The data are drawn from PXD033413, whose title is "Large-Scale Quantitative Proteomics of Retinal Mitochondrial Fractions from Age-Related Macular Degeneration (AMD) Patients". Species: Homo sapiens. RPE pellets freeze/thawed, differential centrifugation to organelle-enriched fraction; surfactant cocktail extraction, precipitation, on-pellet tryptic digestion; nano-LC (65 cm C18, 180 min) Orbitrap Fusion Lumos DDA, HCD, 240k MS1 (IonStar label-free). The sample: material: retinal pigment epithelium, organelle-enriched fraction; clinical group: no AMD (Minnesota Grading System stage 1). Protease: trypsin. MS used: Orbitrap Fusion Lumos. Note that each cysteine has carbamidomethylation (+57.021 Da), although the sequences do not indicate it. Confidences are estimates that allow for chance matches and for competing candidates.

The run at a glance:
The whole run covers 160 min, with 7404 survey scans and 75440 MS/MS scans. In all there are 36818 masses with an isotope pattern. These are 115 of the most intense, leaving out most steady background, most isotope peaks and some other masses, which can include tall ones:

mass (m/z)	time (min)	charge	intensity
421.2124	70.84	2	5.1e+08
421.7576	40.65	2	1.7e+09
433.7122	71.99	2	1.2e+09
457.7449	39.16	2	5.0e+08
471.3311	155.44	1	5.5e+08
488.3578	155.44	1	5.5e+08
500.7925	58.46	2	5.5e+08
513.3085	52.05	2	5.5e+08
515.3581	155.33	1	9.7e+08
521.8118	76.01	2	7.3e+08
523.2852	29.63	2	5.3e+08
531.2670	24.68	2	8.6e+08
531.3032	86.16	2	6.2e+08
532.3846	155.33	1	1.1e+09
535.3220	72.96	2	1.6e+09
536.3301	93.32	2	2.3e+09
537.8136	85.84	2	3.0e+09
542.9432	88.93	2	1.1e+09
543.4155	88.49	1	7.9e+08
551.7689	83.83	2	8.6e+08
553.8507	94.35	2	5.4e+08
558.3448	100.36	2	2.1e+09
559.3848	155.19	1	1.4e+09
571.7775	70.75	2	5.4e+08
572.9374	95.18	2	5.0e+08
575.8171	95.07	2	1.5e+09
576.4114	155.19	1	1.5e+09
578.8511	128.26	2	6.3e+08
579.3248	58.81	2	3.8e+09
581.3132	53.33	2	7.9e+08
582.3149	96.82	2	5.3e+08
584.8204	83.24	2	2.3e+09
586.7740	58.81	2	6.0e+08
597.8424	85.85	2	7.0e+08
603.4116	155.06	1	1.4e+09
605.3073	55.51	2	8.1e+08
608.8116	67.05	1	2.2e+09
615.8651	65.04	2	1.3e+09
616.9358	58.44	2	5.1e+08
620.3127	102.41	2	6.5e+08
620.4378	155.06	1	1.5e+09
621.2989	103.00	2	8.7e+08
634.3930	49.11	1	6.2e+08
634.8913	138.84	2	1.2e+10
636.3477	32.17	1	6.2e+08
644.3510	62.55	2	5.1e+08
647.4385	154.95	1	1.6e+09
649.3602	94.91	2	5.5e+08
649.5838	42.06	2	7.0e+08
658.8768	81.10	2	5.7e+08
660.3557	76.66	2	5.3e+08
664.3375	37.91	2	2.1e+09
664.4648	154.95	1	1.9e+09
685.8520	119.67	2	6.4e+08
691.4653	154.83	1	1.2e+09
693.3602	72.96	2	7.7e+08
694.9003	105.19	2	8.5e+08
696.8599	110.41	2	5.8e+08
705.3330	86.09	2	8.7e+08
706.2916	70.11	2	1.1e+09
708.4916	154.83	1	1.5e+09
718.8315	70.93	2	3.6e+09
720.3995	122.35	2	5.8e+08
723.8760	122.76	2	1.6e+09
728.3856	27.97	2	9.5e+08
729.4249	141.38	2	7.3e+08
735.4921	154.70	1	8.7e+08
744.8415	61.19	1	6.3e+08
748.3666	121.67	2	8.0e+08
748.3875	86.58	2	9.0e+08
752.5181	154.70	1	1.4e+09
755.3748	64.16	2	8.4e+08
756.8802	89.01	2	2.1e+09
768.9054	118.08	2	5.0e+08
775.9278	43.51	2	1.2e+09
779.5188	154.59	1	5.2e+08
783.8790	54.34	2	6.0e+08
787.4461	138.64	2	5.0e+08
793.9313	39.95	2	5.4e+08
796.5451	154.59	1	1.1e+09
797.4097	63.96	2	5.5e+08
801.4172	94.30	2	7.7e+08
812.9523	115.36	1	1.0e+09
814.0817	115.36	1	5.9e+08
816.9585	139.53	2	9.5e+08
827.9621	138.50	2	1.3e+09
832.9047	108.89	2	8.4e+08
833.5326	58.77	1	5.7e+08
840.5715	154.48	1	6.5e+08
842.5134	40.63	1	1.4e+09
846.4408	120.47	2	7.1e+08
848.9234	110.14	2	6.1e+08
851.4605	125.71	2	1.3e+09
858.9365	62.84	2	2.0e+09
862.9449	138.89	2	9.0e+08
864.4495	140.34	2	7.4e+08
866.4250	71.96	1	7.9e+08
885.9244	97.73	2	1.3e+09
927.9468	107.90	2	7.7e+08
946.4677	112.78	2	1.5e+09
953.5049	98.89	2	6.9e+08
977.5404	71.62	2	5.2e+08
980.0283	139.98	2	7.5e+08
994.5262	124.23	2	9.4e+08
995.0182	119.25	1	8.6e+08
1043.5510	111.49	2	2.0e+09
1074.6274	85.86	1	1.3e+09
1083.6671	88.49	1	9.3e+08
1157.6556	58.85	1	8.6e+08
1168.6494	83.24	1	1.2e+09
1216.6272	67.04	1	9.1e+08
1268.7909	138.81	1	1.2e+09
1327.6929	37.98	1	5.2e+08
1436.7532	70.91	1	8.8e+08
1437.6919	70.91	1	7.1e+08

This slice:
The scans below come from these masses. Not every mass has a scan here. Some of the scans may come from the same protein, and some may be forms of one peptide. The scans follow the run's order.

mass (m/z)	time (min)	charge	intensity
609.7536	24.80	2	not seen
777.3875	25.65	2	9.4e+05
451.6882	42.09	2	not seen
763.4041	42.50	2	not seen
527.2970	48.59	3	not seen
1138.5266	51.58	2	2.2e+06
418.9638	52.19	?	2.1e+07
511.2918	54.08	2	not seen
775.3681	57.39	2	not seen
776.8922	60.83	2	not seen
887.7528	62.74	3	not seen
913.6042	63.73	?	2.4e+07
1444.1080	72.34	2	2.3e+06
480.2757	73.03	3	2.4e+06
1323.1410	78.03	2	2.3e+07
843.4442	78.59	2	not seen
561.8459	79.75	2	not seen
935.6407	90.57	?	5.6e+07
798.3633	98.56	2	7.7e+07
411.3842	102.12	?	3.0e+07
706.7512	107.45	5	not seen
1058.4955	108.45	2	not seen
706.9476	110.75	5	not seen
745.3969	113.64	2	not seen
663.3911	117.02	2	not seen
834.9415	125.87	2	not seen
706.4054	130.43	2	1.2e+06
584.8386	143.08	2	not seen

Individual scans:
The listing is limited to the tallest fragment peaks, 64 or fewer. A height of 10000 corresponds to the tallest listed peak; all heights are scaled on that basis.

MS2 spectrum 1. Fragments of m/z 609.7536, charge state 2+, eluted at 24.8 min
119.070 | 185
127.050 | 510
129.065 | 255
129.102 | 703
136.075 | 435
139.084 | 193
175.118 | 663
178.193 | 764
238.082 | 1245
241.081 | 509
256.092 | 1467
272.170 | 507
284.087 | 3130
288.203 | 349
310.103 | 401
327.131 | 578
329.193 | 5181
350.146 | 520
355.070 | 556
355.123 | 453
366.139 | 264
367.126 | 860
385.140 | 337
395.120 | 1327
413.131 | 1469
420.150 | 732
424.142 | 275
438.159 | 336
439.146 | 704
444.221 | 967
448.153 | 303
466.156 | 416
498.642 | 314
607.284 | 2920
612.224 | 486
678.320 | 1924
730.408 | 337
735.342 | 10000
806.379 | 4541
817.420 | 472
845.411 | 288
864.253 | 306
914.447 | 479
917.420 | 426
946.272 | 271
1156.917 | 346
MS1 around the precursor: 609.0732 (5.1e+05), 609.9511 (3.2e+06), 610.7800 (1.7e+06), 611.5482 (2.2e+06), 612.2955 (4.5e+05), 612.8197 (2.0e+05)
Peptide matches: {"D(-18.01)GEEAGAYDGPR": "tentative", "DGE(-18.01)EAGAYDGPR": "speculative", "DGEE(-18.01)AGAYDGPR": "speculative"}
Source protein: Protein disulfide-isomerase A3 (PDIA3, P30101)
Identified fragments under the best match:
735.342	y7
329.193	y3
806.379	y8
284.087	b3
607.284	y5
678.320	y6
413.131	b4
256.092	a3
395.120	b4-H2O
444.221	y4
175.118	y1
127.050	a2
272.170	y2
612.224	b7
136.075	imm Y
466.156	b5-H2O
129.065	internal AG

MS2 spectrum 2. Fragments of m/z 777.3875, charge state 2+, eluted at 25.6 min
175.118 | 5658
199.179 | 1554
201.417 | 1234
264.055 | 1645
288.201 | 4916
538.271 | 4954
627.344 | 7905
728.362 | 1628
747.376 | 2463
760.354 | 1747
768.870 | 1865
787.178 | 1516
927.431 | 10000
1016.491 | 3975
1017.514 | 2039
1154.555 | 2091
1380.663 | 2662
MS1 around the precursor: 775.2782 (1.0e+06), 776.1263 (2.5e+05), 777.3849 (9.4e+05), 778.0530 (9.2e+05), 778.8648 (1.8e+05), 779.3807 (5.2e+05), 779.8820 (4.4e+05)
Peptide matches: {"LIERDPYEHPER": "good"}
Source protein: Tyrosine-protein phosphatase non-receptor type 23 (PTPN23, Q9H3S7)
Identified fragments:
927.431	y7
627.344	b5
175.118	y1
538.271	y4
768.870	parent-NH3++
199.179	a2

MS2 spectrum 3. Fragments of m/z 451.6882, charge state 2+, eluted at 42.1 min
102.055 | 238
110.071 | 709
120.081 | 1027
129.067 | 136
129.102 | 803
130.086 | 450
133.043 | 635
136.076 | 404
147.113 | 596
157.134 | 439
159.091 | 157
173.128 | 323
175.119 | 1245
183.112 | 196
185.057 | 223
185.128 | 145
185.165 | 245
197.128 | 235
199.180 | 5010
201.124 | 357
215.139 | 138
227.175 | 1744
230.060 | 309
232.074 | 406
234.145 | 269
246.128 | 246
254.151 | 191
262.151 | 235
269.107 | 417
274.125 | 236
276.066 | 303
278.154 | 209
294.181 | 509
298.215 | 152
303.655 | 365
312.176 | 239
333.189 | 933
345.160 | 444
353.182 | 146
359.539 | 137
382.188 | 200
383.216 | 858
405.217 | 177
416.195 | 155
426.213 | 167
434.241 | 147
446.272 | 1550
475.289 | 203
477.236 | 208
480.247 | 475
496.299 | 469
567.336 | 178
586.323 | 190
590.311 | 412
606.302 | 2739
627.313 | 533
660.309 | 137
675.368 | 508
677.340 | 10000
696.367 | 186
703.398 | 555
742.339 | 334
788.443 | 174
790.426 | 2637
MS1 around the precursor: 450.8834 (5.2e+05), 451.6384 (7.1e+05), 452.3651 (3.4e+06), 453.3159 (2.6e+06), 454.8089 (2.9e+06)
Peptide matches: {"CDFGEFK": "good"}
Source protein: Diacylglycerol kinase epsilon (DGKE, P52429)
Identified fragments:
120.081	imm F
129.102	y1-H2O
133.043	a1
147.113	y1
627.313	y5
294.181	y2
480.247	y4
130.086	y1-NH3
742.339	y6
276.066	b2
102.055	imm E
405.217	y3-H2O

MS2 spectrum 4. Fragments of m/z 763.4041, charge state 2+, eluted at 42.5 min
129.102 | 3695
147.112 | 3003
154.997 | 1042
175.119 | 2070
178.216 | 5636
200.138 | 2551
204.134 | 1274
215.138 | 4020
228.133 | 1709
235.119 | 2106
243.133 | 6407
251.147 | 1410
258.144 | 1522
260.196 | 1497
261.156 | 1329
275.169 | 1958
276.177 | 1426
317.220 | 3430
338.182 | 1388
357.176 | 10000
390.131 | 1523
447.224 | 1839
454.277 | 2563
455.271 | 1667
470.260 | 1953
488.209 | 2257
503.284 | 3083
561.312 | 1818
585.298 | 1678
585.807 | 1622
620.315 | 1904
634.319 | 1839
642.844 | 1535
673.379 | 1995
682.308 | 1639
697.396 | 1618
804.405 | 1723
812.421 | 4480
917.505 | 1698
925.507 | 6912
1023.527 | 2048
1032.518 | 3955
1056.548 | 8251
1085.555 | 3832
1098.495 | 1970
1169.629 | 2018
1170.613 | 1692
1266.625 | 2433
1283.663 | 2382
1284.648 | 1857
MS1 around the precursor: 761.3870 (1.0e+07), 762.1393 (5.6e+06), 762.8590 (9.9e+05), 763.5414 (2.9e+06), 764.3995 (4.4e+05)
Peptide matches: {"LENLMLDKDGHIK": "firm"}
Source protein: RAC-beta serine/threonine-protein kinase (AKT2, P31751) (or a close relative)
Identified fragments:
357.176	b3
1056.548	y9
925.507	y8
243.133	b2
812.421	y7
215.138	a2
129.102	y1-H2O
147.112	y1
454.277	y4
200.138	internal NL-CO
1283.663	y11
1169.629	y10
470.260	b4
228.133	internal NL
697.396	y6
260.196	y2
251.147	internal HI

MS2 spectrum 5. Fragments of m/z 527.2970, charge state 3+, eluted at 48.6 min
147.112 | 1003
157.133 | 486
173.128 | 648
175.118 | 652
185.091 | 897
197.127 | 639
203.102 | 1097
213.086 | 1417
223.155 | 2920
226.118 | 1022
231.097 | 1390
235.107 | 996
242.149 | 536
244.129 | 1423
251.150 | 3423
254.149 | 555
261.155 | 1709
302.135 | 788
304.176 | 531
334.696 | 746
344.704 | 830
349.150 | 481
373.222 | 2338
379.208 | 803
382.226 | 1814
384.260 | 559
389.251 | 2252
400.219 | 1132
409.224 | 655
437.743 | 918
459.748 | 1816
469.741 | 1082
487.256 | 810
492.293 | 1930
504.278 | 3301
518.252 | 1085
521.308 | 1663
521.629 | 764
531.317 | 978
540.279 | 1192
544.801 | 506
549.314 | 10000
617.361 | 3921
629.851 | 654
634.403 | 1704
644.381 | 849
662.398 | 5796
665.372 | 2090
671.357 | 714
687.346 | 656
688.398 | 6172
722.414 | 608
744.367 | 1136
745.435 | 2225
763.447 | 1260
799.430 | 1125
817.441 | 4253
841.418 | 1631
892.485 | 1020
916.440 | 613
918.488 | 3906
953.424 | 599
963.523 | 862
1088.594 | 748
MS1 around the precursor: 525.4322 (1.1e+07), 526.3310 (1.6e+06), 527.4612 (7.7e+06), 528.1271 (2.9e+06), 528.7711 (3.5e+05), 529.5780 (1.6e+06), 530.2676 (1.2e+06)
Peptide matches: {"HLAGLGLTEAIDKNK": "firm"}
Source protein: Serpin H1 (SERPINH1, P50454)
Identified fragments:
549.314	b6
688.398	y6
662.398	b7
817.441	y7
617.361	y5
918.488	y8
251.150	b2
504.278	y4
223.155	a2
373.222	b8-H2O++
389.251	y3
745.435	b8-H2O
665.372	y13++
492.293	b5
459.748	y8++
382.226	b8++
261.155	y2
634.403	a7
244.129	y2-NH3
213.086	internal TE-H2O
231.097	internal TE
763.447	b8
400.219	y7-H2O++
799.430	y7-H2O
203.102	internal TE-CO
892.485	b9
147.112	y1
437.743	b9-H2O++
963.523	b10
644.381	b7-H2O
344.704	y6++
379.208	b4
302.135	internal TEA
1088.594	y10
409.224	y7++
629.851	y12++
242.149	internal LAG
304.176	b3-H2O
544.801	y10++

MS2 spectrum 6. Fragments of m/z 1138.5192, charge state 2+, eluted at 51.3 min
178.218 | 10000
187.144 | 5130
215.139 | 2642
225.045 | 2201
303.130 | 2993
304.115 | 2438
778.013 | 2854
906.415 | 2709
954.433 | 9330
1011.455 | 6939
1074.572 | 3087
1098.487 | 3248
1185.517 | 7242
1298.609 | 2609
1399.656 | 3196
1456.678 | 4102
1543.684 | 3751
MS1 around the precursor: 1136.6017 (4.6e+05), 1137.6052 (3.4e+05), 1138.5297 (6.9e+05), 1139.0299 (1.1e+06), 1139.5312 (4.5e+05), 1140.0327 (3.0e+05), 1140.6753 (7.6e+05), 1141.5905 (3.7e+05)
Peptide matches: {"TLSQSSESGTLSSGPPGHTMEVS": "good"}
Source protein: Protein NDRG2 (NDRG2, Q9UN36)
Identified fragments:
954.433	y9
1185.517	y12
1011.455	y10
187.144	a2
1456.678	y15
1543.684	y16
1098.487	y11
1399.656	y14
303.130	internal SQS
906.415	b19++
215.139	b2
1298.609	y13
304.115	internal SSE

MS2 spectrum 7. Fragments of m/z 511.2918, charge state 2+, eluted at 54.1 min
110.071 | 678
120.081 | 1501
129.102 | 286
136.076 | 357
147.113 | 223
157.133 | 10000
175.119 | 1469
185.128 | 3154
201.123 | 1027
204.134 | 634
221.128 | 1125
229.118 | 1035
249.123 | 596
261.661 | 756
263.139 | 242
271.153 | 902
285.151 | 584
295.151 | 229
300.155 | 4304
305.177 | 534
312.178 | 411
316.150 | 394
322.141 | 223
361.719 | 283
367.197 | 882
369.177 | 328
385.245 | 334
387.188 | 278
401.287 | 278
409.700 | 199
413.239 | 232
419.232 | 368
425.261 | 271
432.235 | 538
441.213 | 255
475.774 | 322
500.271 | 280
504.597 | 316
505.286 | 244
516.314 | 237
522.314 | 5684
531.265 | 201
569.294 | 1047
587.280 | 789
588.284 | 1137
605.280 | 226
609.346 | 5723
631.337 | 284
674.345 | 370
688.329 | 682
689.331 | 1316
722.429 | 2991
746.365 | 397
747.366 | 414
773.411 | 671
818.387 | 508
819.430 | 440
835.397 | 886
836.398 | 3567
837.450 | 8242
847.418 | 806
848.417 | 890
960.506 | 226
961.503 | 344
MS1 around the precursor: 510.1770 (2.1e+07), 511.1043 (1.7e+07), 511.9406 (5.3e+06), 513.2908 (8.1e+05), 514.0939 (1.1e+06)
Peptide matches: {"ALDLSPLHR": "firm"}
Source protein: Receptor for retinol uptake STRA6 (STRA6, Q9BX79)
Identified fragments:
157.133	a2
837.450	y7
609.346	y5
522.314	y4
300.155	b3
185.128	b2
722.429	y6
175.119	y1
229.118	internal LD
201.123	internal LS
261.661	y4++
110.071	imm H
305.177	y5++
312.178	y2
316.150	internal DLS
419.232	y7++
385.245	a4
475.774	y8++
361.719	y6++
500.271	b5
425.261	y3
505.286	y4-NH3
413.239	b4
295.151	y2-NH3

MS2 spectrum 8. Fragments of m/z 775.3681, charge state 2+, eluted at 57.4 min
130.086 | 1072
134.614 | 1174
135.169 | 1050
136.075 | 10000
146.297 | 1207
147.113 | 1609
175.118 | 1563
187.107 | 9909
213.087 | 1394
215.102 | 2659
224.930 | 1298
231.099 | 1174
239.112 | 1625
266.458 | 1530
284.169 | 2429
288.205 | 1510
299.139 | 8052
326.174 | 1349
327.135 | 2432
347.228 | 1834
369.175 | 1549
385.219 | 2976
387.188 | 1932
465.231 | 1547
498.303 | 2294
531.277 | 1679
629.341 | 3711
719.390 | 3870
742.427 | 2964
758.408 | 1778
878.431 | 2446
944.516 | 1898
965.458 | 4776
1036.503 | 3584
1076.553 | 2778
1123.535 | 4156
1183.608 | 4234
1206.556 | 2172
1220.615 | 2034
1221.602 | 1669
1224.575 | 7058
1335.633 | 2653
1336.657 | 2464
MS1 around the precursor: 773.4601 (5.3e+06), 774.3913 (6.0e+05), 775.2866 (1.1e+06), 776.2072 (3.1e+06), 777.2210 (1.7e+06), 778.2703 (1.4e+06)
Peptide matches: {"DVDGSGNYLMLTHK": "firm"}
Source protein: Putative pre-mRNA-splicing factor ATP-dependent RNA helicase DHX32 (DHX32, Q7L7V1)
Identified fragments:
136.075	imm Y
187.107	a2
629.341	y5
385.219	y3
742.427	y6
1076.553	y9
215.102	b2
1335.633	y12
284.169	y2
498.303	y4
1220.615	y11
147.113	y1
130.086	y1-NH3
Likely interfering peptide: YYTSASGDEMVSLK, 2+, precursor 775.85. Ions: b2 327.135, y3 347.228, y8 878.431, y9 965.458, y10 1036.503, y11 1123.535, y12 1224.575

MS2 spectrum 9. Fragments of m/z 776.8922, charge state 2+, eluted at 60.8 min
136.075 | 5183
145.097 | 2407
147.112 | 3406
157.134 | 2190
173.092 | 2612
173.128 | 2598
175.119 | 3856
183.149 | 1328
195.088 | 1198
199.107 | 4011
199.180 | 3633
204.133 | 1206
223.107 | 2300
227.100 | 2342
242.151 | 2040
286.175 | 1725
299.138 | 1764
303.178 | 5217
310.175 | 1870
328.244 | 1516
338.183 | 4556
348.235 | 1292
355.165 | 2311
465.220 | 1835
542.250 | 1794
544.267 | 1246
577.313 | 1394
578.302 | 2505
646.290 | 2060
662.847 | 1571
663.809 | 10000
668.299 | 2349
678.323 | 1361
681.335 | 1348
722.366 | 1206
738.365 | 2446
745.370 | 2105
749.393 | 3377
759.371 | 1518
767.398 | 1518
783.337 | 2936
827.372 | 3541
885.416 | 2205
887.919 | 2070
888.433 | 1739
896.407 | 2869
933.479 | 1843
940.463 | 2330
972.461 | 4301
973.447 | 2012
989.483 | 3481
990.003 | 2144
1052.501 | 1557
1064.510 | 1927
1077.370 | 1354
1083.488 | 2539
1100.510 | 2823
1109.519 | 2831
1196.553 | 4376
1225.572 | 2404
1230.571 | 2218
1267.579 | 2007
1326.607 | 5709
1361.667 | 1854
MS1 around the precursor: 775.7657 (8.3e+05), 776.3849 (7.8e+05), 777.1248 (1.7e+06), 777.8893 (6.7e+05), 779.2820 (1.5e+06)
Peptide matches: {"LIPEQSFGHSFYK": "firm"}
Source protein: Neurobeachin (NBEA, Q8NFP9)
Identified fragments:
663.809	y11++
1326.607	y11
136.075	imm Y
972.461	y8
199.180	a2
147.112	y1
1100.510	y9
1083.488	y9-NH3
738.365	y6
885.416	y7
310.175	y2
542.250	y9-NH3++
681.335	y5
544.267	y4

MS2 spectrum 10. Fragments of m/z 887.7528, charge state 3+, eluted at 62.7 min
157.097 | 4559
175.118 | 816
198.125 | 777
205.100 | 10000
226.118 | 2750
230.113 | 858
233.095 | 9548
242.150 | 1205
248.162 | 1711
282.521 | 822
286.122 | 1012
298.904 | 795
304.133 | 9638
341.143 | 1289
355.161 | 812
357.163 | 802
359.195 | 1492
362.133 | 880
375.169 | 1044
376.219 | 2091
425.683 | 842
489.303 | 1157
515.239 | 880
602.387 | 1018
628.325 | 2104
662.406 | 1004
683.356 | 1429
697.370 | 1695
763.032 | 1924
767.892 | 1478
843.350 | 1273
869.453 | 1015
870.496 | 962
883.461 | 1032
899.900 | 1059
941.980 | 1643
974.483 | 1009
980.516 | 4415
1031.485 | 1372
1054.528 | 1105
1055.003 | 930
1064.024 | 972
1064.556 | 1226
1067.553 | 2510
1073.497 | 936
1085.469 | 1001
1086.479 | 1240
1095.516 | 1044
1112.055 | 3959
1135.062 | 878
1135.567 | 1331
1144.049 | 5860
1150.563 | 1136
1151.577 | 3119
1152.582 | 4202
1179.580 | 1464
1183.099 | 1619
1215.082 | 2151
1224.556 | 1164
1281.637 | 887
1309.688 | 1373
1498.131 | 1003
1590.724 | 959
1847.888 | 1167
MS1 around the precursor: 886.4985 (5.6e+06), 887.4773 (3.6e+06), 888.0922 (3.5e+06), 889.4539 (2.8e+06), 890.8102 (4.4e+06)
Peptide matches: {"TMAAPQDSLRPGEEDEGM(+15.99)QLLQTK": "good"}
Source protein: Receptor for retinol uptake STRA6 (STRA6, Q9BX79)
Identified fragments:
205.100	a2
304.133	b3
233.095	b2
1144.049	y20++
226.118	internal PQ
1215.082	y22++
376.219	y3
248.162	y2
359.195	y3-NH3
1179.580	y21++
1031.485	y18++
341.143	internal PQD
242.150	internal QL
489.303	y4
1150.563	b11-H2O
375.169	b4
1095.516	y19++
602.387	y5
286.122	b3-H2O
1590.724	y14
230.113	internal QT
357.163	b4-H2O
198.125	internal PQ-CO

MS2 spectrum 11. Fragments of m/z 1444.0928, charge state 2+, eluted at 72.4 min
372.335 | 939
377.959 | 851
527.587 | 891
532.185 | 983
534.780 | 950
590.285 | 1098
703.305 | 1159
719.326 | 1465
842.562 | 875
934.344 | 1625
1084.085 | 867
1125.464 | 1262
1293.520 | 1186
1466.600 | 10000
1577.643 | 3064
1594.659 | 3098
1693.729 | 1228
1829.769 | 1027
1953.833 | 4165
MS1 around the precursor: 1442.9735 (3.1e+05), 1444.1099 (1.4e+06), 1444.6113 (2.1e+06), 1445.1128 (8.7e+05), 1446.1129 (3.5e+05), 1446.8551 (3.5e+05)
Peptide matches: {"GDMVTEDADPYVQPEDENYENDSVR": "good"}
Source protein: Dystrobrevin alpha (DTNA, Q9Y4J8)
Identified fragments:
1466.600	y12
1953.833	y16
1594.659	y13
1577.643	y13-NH3
934.344	b9
719.326	y6
1125.464	y9
1693.729	y14
1293.520	b12
590.285	y5

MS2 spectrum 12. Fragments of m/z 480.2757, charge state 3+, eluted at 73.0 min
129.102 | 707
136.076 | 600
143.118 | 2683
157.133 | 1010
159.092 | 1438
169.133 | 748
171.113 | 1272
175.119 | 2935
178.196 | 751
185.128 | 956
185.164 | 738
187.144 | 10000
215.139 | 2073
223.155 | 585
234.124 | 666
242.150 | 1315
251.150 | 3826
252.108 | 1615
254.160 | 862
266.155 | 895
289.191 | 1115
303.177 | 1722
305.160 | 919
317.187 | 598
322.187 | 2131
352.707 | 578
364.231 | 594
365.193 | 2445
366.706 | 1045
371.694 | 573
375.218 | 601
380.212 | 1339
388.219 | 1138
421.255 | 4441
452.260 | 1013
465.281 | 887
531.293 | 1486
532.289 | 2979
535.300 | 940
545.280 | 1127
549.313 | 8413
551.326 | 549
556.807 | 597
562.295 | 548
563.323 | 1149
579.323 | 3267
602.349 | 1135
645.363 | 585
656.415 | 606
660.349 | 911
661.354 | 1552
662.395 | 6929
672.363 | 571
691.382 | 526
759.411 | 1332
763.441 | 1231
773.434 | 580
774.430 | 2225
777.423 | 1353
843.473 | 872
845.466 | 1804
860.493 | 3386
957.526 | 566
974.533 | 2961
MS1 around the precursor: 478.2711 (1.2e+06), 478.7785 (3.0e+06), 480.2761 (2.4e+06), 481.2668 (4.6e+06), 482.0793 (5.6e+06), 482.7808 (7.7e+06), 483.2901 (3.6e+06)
Peptide matches: {"TLLHNPTLQVFR": "firm"}
Source protein: Receptor for retinol uptake STRA6 (STRA6, Q9BX79)
Identified fragments:
187.144	a2
549.313	y4
662.395	y5
421.255	y3
251.150	internal LH
860.493	y7
579.323	b5
532.289	y4-NH3
974.533	y8
175.119	y1
365.193	internal LHN
322.187	y2
215.139	b2
252.108	internal HN
777.423	b7
380.212	b7-H2O++
759.411	b7-H2O
242.150	internal LQ
763.441	y6
305.160	y2-NH3
465.281	b4
843.473	y7-NH3
364.231	internal LLH
223.155	internal LH-CO
551.326	a5
562.295	b5-NH3

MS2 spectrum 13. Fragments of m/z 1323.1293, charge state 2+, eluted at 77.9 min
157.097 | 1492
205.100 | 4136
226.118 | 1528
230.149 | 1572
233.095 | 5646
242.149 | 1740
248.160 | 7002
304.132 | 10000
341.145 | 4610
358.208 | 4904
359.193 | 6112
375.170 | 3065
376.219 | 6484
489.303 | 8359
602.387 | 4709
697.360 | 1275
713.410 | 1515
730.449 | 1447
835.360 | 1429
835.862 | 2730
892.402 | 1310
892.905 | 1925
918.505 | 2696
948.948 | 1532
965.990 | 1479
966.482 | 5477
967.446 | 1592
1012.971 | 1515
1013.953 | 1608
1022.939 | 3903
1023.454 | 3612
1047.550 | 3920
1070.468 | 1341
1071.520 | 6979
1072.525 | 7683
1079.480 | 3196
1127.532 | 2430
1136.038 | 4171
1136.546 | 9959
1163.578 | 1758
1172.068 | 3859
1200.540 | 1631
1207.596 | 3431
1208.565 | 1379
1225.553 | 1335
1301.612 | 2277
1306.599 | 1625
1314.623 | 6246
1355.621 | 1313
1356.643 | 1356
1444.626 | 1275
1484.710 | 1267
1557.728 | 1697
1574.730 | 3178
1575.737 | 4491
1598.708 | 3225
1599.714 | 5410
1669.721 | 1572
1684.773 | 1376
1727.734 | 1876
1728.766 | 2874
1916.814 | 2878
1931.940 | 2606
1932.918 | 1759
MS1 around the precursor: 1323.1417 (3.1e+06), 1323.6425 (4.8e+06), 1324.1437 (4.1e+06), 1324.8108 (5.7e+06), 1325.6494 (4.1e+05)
Against scan 10, this peptide measures about 15.99 Da lighter. Shared peaks include scan 10's b2, b3, b4, y2, y3, y4 and y5. Moved by the same mass, divided by the ion's charge: that scan's y14 to 1574.730, y20++ to 1136.038.
Peptide matches: {"TMAAPQDSLRPGEEDEGMQLLQTK": "firm"}
Source protein: Receptor for retinol uptake STRA6 (STRA6, Q9BX79)
Identified fragments:
304.132	b3
1136.546	y20++ M+1
489.303	y4
1072.525	b10 M+1
248.160	y2
1071.520	b10
376.219	y3
1314.623	parent-NH3++
359.193	y3-NH3
233.095	b2
1599.714	b15 M+1
358.208	y3-H2O
602.387	y5
341.145	internal PQD
1575.737	y14 M+1
1136.038	y20++
205.100	a2
1047.550	y9
1207.596	b12-H2O
1598.708	b15
1574.730	y14
375.170	b4
918.505	y8
1127.532	y20-NH3++
1727.734	b16
242.149	internal QL
1557.728	y14-NH3
230.149	y2-H2O
226.118	internal PQ
713.410	y6-NH3
965.990	y17++
730.449	y6
1208.565	b12-NH3
1070.468	b20-NH3++
697.360	internal PQDSLR

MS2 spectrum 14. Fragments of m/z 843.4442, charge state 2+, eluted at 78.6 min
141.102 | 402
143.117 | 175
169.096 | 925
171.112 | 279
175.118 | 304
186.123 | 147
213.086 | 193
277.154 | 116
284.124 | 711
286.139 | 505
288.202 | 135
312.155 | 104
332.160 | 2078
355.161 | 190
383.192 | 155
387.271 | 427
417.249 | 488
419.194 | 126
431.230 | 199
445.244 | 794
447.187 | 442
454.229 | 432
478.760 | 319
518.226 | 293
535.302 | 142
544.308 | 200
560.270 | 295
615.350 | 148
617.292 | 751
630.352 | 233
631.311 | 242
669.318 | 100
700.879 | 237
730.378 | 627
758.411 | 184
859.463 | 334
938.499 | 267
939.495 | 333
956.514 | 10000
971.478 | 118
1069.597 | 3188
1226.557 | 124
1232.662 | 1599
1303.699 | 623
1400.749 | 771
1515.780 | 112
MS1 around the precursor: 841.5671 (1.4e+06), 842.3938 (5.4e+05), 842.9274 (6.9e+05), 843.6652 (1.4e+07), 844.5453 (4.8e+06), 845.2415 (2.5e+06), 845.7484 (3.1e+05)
Peptide matches: {"VADPAYLPTQQDVLR": "firm"}
Source protein: Guanine nucleotide-binding protein G(q) subunit alpha (GNAQ, P50148)
Identified fragments:
956.514	y8
1069.597	y9
332.160	internal PAY
1232.662	y10
169.096	internal PA
445.244	internal PAYL
1400.749	y12
617.292	b6
284.124	internal ADP
730.378	b7
1303.699	y11
286.139	b3
447.187	internal DPAY
454.229	b5
387.271	y3
141.102	internal PA-CO
859.463	y7
939.495	y8-NH3
478.760	y8++
175.118	y1
171.112	b2
938.499	y8-H2O
700.879	y12++
630.352	y5
213.086	internal DP
355.161	internal ADPA
758.411	y6
143.117	a2
383.192	b4
535.302	y9++
288.202	y2
277.154	internal YL
1515.780	y13
669.318	internal PTQQDV

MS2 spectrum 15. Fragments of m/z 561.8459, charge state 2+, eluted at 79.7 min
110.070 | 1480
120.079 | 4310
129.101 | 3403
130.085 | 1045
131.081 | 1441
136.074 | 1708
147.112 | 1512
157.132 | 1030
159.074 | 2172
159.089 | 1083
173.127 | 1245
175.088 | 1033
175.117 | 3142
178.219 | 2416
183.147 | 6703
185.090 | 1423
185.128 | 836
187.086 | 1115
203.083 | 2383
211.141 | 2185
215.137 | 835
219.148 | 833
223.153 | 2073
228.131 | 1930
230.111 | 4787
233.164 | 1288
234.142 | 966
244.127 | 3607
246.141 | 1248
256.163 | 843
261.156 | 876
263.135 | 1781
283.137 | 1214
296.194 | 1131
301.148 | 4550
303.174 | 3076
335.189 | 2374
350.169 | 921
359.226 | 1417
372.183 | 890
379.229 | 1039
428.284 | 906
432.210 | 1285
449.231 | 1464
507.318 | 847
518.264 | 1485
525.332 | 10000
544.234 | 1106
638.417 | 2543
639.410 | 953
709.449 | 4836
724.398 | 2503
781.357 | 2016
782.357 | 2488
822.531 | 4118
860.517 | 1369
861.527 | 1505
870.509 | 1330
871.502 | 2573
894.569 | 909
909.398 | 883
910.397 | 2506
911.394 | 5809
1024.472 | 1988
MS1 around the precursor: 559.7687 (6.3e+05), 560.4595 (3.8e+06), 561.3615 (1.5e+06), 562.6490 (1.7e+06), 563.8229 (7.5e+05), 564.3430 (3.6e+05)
Peptide matches: {"SAAAIALPPIAK": "firm"}
Source protein: Neurobeachin (NBEA, Q8NFP9) (or a close relative)
Identified fragments:
525.332	y5
709.449	y7
230.111	b3
301.148	b4
822.531	y8
129.101	y1-H2O
638.417	y6
159.074	b2
147.112	y1
131.081	a2
283.137	b4-H2O
130.085	y1-NH3
379.229	internal ALPP
428.284	y4
256.163	internal AAI

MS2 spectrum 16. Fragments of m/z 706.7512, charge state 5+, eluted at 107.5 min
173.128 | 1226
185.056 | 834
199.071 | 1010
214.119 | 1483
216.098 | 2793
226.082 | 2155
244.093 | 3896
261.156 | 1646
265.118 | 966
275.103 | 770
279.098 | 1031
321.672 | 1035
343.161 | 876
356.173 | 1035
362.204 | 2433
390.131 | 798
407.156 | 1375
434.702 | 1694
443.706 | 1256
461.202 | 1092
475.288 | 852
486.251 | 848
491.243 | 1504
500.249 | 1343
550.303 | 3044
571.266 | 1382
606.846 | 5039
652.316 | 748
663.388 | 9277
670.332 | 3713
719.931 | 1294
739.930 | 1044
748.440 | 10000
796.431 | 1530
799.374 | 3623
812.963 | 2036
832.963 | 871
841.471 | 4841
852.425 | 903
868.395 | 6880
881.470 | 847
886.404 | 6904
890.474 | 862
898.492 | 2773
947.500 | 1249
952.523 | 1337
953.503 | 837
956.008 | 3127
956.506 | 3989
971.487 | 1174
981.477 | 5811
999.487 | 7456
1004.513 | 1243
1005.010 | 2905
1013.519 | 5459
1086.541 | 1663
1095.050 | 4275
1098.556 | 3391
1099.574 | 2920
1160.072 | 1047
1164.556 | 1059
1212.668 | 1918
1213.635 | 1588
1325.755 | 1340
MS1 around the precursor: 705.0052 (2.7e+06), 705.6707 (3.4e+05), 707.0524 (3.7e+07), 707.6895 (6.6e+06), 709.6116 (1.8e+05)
Peptide matches: {"FAHTNVESLVNEYDDNGEGIILFRPSHLTNK": "firm"}
Source protein: Protein disulfide-isomerase A3 (PDIA3, P30101)
Identified fragments:
748.440	y13++
663.388	y11++
999.487	b9
886.404	b8
868.395	b8-H2O
981.477	b9-H2O
1013.519	y18++
606.846	y10++
841.471	y15++
1095.050	y19++
956.506	y17++ M+1
244.093	internal NE
670.332	b6
799.374	b7
1098.556	b10
956.008	y17++
550.303	y9++
1005.010	y18-NH3++
216.098	internal TN
898.492	y16++
362.204	y3
226.082	internal NE-H2O
812.963	y14++
434.702	b8-H2O++
1086.541	y19-NH3++
261.156	y2
796.431	y7
491.243	b9-H2O++
214.119	internal NV
571.266	b5
407.156	internal NEY
500.249	b9++
1325.755	y11
952.523	y8
719.931	y12++
443.706	b8++
947.500	y17-NH3++
1004.513	y18-H2O++
971.487	a9
739.930	y13-NH3++
356.173	b3
279.098	internal YD
343.161	internal NVE
832.963	y15-NH3++
475.288	y4
652.316	b6-H2O

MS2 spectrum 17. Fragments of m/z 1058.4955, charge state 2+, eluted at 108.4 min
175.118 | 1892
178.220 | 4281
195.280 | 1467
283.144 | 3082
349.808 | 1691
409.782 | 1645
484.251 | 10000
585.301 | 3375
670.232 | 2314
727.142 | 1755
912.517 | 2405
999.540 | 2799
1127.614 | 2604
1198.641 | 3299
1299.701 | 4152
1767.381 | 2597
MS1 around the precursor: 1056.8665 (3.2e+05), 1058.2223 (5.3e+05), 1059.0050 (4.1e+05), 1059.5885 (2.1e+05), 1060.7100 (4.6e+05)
Peptide matches: {"YFDDEFTAQSITITPPDR": "firm"}
Source protein: RAC-beta serine/threonine-protein kinase (AKT2, P31751)
Identified fragments:
484.251	y4
1299.701	y12
585.301	y5
1198.641	y11
283.144	a2
999.540	y9
1127.614	y10
912.517	y8
670.232	b5
175.118	y1

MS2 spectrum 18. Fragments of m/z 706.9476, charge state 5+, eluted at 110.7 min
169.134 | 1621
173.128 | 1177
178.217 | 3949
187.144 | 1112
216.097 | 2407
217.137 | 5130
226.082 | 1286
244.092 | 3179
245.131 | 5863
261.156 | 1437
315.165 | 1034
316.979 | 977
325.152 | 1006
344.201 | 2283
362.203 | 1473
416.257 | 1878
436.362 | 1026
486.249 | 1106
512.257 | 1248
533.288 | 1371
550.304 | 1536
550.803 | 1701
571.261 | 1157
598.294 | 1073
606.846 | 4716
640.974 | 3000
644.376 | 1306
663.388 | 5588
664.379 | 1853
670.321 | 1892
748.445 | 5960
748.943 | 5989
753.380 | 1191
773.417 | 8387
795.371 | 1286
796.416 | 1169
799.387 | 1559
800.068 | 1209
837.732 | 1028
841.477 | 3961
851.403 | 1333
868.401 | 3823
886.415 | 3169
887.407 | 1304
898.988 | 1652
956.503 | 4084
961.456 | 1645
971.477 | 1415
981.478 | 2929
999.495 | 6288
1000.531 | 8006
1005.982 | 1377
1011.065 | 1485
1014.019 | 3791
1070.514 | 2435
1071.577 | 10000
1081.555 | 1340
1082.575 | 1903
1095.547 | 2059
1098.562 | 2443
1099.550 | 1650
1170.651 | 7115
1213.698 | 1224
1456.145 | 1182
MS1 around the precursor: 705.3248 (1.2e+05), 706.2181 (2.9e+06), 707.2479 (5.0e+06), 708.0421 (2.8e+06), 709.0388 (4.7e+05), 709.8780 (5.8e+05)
Compared with scan 16, the neutral mass is about 0.98 Da heavier. Shared peaks include that scan's b10, y2, y3, y9++, y10++, y11++, y13++ and y15++. Shifted by that mass, divided by the ion's charge: scan 16's y16++ to 898.988, y17++ to 956.503, y18++ to 1014.019, y19++ to 1095.547.
Peptide matches: {"FAHTNVESLVNEYDDN(+0.98)GEGIILFRPSHLTNK": "firm"}
Source protein: Protein disulfide-isomerase A3 (PDIA3, P30101)
Identified fragments:
999.495	b9
748.943	y13++ M+1
748.445	y13++
663.388	y11++
606.846	y10++
956.503	y17++
841.477	y15++
868.401	b8-H2O
1014.019	y18++
244.092	internal GEG
886.415	b8
981.478	b9-H2O
1098.562	b10
1095.547	y19++
1082.575	y9-NH3
670.321	b6
550.803	y9++ M+1
898.988	y16++
799.387	b7
550.304	y9++
362.203	y3
261.156	y2
226.082	internal GEG-H2O
571.261	b5
598.294	b11-NH3++
315.165	internal TNV

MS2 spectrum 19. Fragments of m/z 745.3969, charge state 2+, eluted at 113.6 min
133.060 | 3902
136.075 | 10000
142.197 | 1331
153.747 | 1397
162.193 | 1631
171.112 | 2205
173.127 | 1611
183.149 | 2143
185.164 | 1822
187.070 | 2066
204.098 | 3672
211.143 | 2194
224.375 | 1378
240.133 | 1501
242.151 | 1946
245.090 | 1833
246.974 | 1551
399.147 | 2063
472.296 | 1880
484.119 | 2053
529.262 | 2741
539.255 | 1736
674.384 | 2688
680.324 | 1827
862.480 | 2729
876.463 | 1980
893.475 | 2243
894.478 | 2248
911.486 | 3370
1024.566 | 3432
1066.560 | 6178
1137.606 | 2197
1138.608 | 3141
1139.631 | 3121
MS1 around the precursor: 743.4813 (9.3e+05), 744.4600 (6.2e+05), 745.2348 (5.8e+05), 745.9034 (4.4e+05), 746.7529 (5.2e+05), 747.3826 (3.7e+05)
Peptide matches: {"VAEQTPLTALYVAN": "good"}
Source protein: Aldehyde dehydrogenase, mitochondrial (ALDH2, P05091)
Identified fragments:
136.075	imm Y
133.060	y1
204.098	y2
1024.566	b10
911.486	b9
529.262	b5
894.478	b9-H2O M+1
893.475	b9-H2O
171.112	b2
187.070	y2-NH3

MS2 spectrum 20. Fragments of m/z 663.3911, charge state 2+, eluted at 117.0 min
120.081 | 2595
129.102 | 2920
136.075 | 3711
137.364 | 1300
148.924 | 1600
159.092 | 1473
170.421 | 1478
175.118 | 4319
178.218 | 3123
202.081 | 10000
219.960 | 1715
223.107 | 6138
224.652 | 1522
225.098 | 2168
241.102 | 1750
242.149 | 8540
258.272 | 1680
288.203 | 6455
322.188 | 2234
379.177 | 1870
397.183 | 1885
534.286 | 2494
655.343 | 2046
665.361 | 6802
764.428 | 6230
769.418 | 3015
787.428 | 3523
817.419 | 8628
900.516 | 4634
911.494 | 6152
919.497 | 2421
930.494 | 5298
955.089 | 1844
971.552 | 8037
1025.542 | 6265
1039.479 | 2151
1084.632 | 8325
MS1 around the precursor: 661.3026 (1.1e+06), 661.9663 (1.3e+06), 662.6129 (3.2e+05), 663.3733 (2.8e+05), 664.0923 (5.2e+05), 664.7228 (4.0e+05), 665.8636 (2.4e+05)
Peptide matches: {"LQIALDVVEGIR": "firm"}
Source protein: Dual serine/threonine and tyrosine protein kinase (DSTYK, Q6XUX3)
Identified fragments:
242.149	b2
1084.632	y10
971.552	y9
288.203	y2
900.516	y8
175.118	y1
787.428	y7
769.418	y7-H2O
Likely interfering peptide: SNVNFVTEIFR, 2+, precursor 663.34. Ions: b2 202.081, y2 322.188, y5 665.361, y6 764.428, y7 911.494, y8 1025.542

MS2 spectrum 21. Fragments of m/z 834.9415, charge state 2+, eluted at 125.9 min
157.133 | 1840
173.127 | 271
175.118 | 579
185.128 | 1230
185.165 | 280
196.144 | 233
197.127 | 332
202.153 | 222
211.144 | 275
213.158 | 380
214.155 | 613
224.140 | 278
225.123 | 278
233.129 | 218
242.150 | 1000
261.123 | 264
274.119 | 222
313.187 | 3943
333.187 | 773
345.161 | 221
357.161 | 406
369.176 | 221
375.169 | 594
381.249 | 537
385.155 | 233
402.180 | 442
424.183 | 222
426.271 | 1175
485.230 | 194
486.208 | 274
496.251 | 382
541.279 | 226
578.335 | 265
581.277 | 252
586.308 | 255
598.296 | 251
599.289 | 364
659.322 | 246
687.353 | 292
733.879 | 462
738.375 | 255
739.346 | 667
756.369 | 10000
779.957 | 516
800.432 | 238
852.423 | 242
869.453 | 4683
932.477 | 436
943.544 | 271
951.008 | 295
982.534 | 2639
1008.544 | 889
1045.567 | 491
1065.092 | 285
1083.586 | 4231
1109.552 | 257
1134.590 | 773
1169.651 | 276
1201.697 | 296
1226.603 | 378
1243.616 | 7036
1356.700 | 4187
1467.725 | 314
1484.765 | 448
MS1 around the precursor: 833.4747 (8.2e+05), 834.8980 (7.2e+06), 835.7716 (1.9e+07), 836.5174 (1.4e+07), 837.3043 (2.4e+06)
Peptide matches: {"ALQLCTLLPYYSAR": "firm"}
Source protein: Diacylglycerol kinase epsilon (DGKE, P52429)
Identified fragments:
756.369	y6
1243.616	y10
869.453	y7
1083.586	y9
1356.700	y11
313.187	b3
982.534	y8
157.133	a2
185.128	b2
426.271	b4
242.150	internal LQ
333.187	y3
739.346	y6-NH3
214.155	internal LQ-CO
375.169	internal LCT
175.118	y1
733.879	y12-H2O++
1484.765	y12
402.180	internal QLC
357.161	internal LCT-H2O
496.251	y4
1226.603	y10-NH3
1467.725	y12-NH3
687.353	b6
211.144	internal LP
261.123	internal PY
586.308	b5
659.322	y5
852.423	y7-NH3
800.432	b7
233.129	internal PY-CO

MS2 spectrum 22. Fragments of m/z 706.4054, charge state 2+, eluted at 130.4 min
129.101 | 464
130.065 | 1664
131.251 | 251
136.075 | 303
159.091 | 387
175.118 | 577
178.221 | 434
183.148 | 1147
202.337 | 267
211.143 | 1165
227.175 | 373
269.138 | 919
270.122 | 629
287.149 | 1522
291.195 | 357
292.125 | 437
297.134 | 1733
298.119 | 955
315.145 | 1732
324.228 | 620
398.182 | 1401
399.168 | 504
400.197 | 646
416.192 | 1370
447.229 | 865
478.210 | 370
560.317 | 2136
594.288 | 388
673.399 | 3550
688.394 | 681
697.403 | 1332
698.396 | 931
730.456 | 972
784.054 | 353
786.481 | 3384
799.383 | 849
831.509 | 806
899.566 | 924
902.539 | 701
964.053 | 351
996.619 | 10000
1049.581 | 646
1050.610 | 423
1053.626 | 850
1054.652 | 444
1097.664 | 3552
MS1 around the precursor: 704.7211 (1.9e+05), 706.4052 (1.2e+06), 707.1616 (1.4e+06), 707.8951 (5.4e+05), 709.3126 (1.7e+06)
Peptide matches: {"QWTPLIILANSR": "firm"}
Source protein: Diacylglycerol kinase epsilon (DGKE, P52429)
Identified fragments:
996.619	y9
1097.664	y10
673.399	y6
786.481	y7
560.317	y5
297.134	b2-H2O
315.145	b2
287.149	a2
398.182	b3-H2O
416.192	b3
697.403	parent-H2O++
211.143	internal PL
183.148	internal PL-CO
298.119	b2-NH3
899.566	y8
447.229	y4
324.228	internal PLI
175.118	y1
399.168	b3-NH3
159.091	imm W
227.175	internal LI

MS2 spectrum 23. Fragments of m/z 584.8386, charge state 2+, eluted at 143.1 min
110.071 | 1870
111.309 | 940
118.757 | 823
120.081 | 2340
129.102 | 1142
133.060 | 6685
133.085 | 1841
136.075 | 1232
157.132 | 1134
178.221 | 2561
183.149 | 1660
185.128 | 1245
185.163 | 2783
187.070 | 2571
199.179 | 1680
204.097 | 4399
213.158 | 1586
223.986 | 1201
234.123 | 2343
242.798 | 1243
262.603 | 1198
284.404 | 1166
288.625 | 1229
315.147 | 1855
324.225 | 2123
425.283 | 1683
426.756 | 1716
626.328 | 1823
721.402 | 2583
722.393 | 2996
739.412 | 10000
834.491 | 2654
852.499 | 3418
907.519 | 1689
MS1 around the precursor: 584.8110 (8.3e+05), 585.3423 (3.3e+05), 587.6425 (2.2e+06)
Peptide matches: {"QWTPLIILAN": "firm"}
Source protein: Diacylglycerol kinase epsilon (DGKE, P52429)
Identified fragments:
739.412	b6
133.060	y1
204.097	y2
852.499	b7
722.393	b6-NH3
834.491	b7-H2O
721.402	b6-H2O
187.070	y2-NH3
324.225	internal PLI
315.147	b2
626.328	b5
185.128	internal LA
157.132	internal LA-CO

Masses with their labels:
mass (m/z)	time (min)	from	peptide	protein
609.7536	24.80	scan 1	D(-18.01)GEEAGAYDGPR (site uncertain)	PDIA3
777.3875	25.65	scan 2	LIERDPYEHPER	PTPN23
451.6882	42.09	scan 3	CDFGEFK	DGKE
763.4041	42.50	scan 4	LENLMLDKDGHIK	AKT2 (or a close relative)
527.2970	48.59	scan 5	HLAGLGLTEAIDKNK	SERPINH1
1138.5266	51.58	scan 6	TLSQSSESGTLSSGPPGHTMEVS	NDRG2
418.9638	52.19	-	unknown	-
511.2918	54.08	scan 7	ALDLSPLHR	STRA6
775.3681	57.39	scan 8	DVDGSGNYLMLTHK	DHX32
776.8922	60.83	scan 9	LIPEQSFGHSFYK	NBEA
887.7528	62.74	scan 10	TMAAPQDSLRPGEEDEGM(+15.99)QLLQTK	STRA6
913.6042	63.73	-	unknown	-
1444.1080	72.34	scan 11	GDMVTEDADPYVQPEDENYENDSVR	DTNA
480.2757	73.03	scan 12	TLLHNPTLQVFR	STRA6
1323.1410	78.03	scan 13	TMAAPQDSLRPGEEDEGMQLLQTK	STRA6
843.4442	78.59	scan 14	VADPAYLPTQQDVLR	GNAQ
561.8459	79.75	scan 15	SAAAIALPPIAK	NBEA (or a close relative)
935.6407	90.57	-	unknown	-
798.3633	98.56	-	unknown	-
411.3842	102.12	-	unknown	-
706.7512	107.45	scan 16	FAHTNVESLVNEYDDNGEGIILFRPSHLTNK	PDIA3
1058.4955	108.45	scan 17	YFDDEFTAQSITITPPDR	AKT2
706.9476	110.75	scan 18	FAHTNVESLVNEYDDN(+0.98)GEGIILFRPSHLTNK	PDIA3
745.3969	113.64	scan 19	VAEQTPLTALYVAN	ALDH2
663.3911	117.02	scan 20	LQIALDVVEGIR	DSTYK
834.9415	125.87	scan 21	ALQLCTLLPYYSAR	DGKE
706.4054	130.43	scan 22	QWTPLIILANSR	DGKE
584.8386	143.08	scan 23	QWTPLIILAN	DGKE

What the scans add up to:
- Scans 1, 16 and 18: 2 peptides of Protein disulfide-isomerase A3 (PDIA3, P30101). These scans cover residues 108-119 and 184-214 of its 505 residues.
- Scans 3, 21, 22 and 23: 4 peptides of Diacylglycerol kinase epsilon (DGKE, P52429). These scans cover residues 177-183, 216-227 and 260-273 of its 567 residues.
- Scans 4 and 17: 2 peptides of RAC-beta serine/threonine-protein kinase (AKT2, P31751). These scans cover residues 278-290 and 438-455 of its 481 residues. 1 of the peptides could also come from a close relative.
- Scans 7, 10, 12 and 13: 3 peptides of Receptor for retinol uptake STRA6 (STRA6, Q9BX79). These scans cover residues 400-408, 598-621 and 644-655 of its 667 residues.
- Scans 9 and 15: 2 peptides of Neurobeachin (NBEA, Q8NFP9). These scans cover residues 239-250 and 1630-1642 of its 2946 residues. 1 of the peptides could also come from a close relative.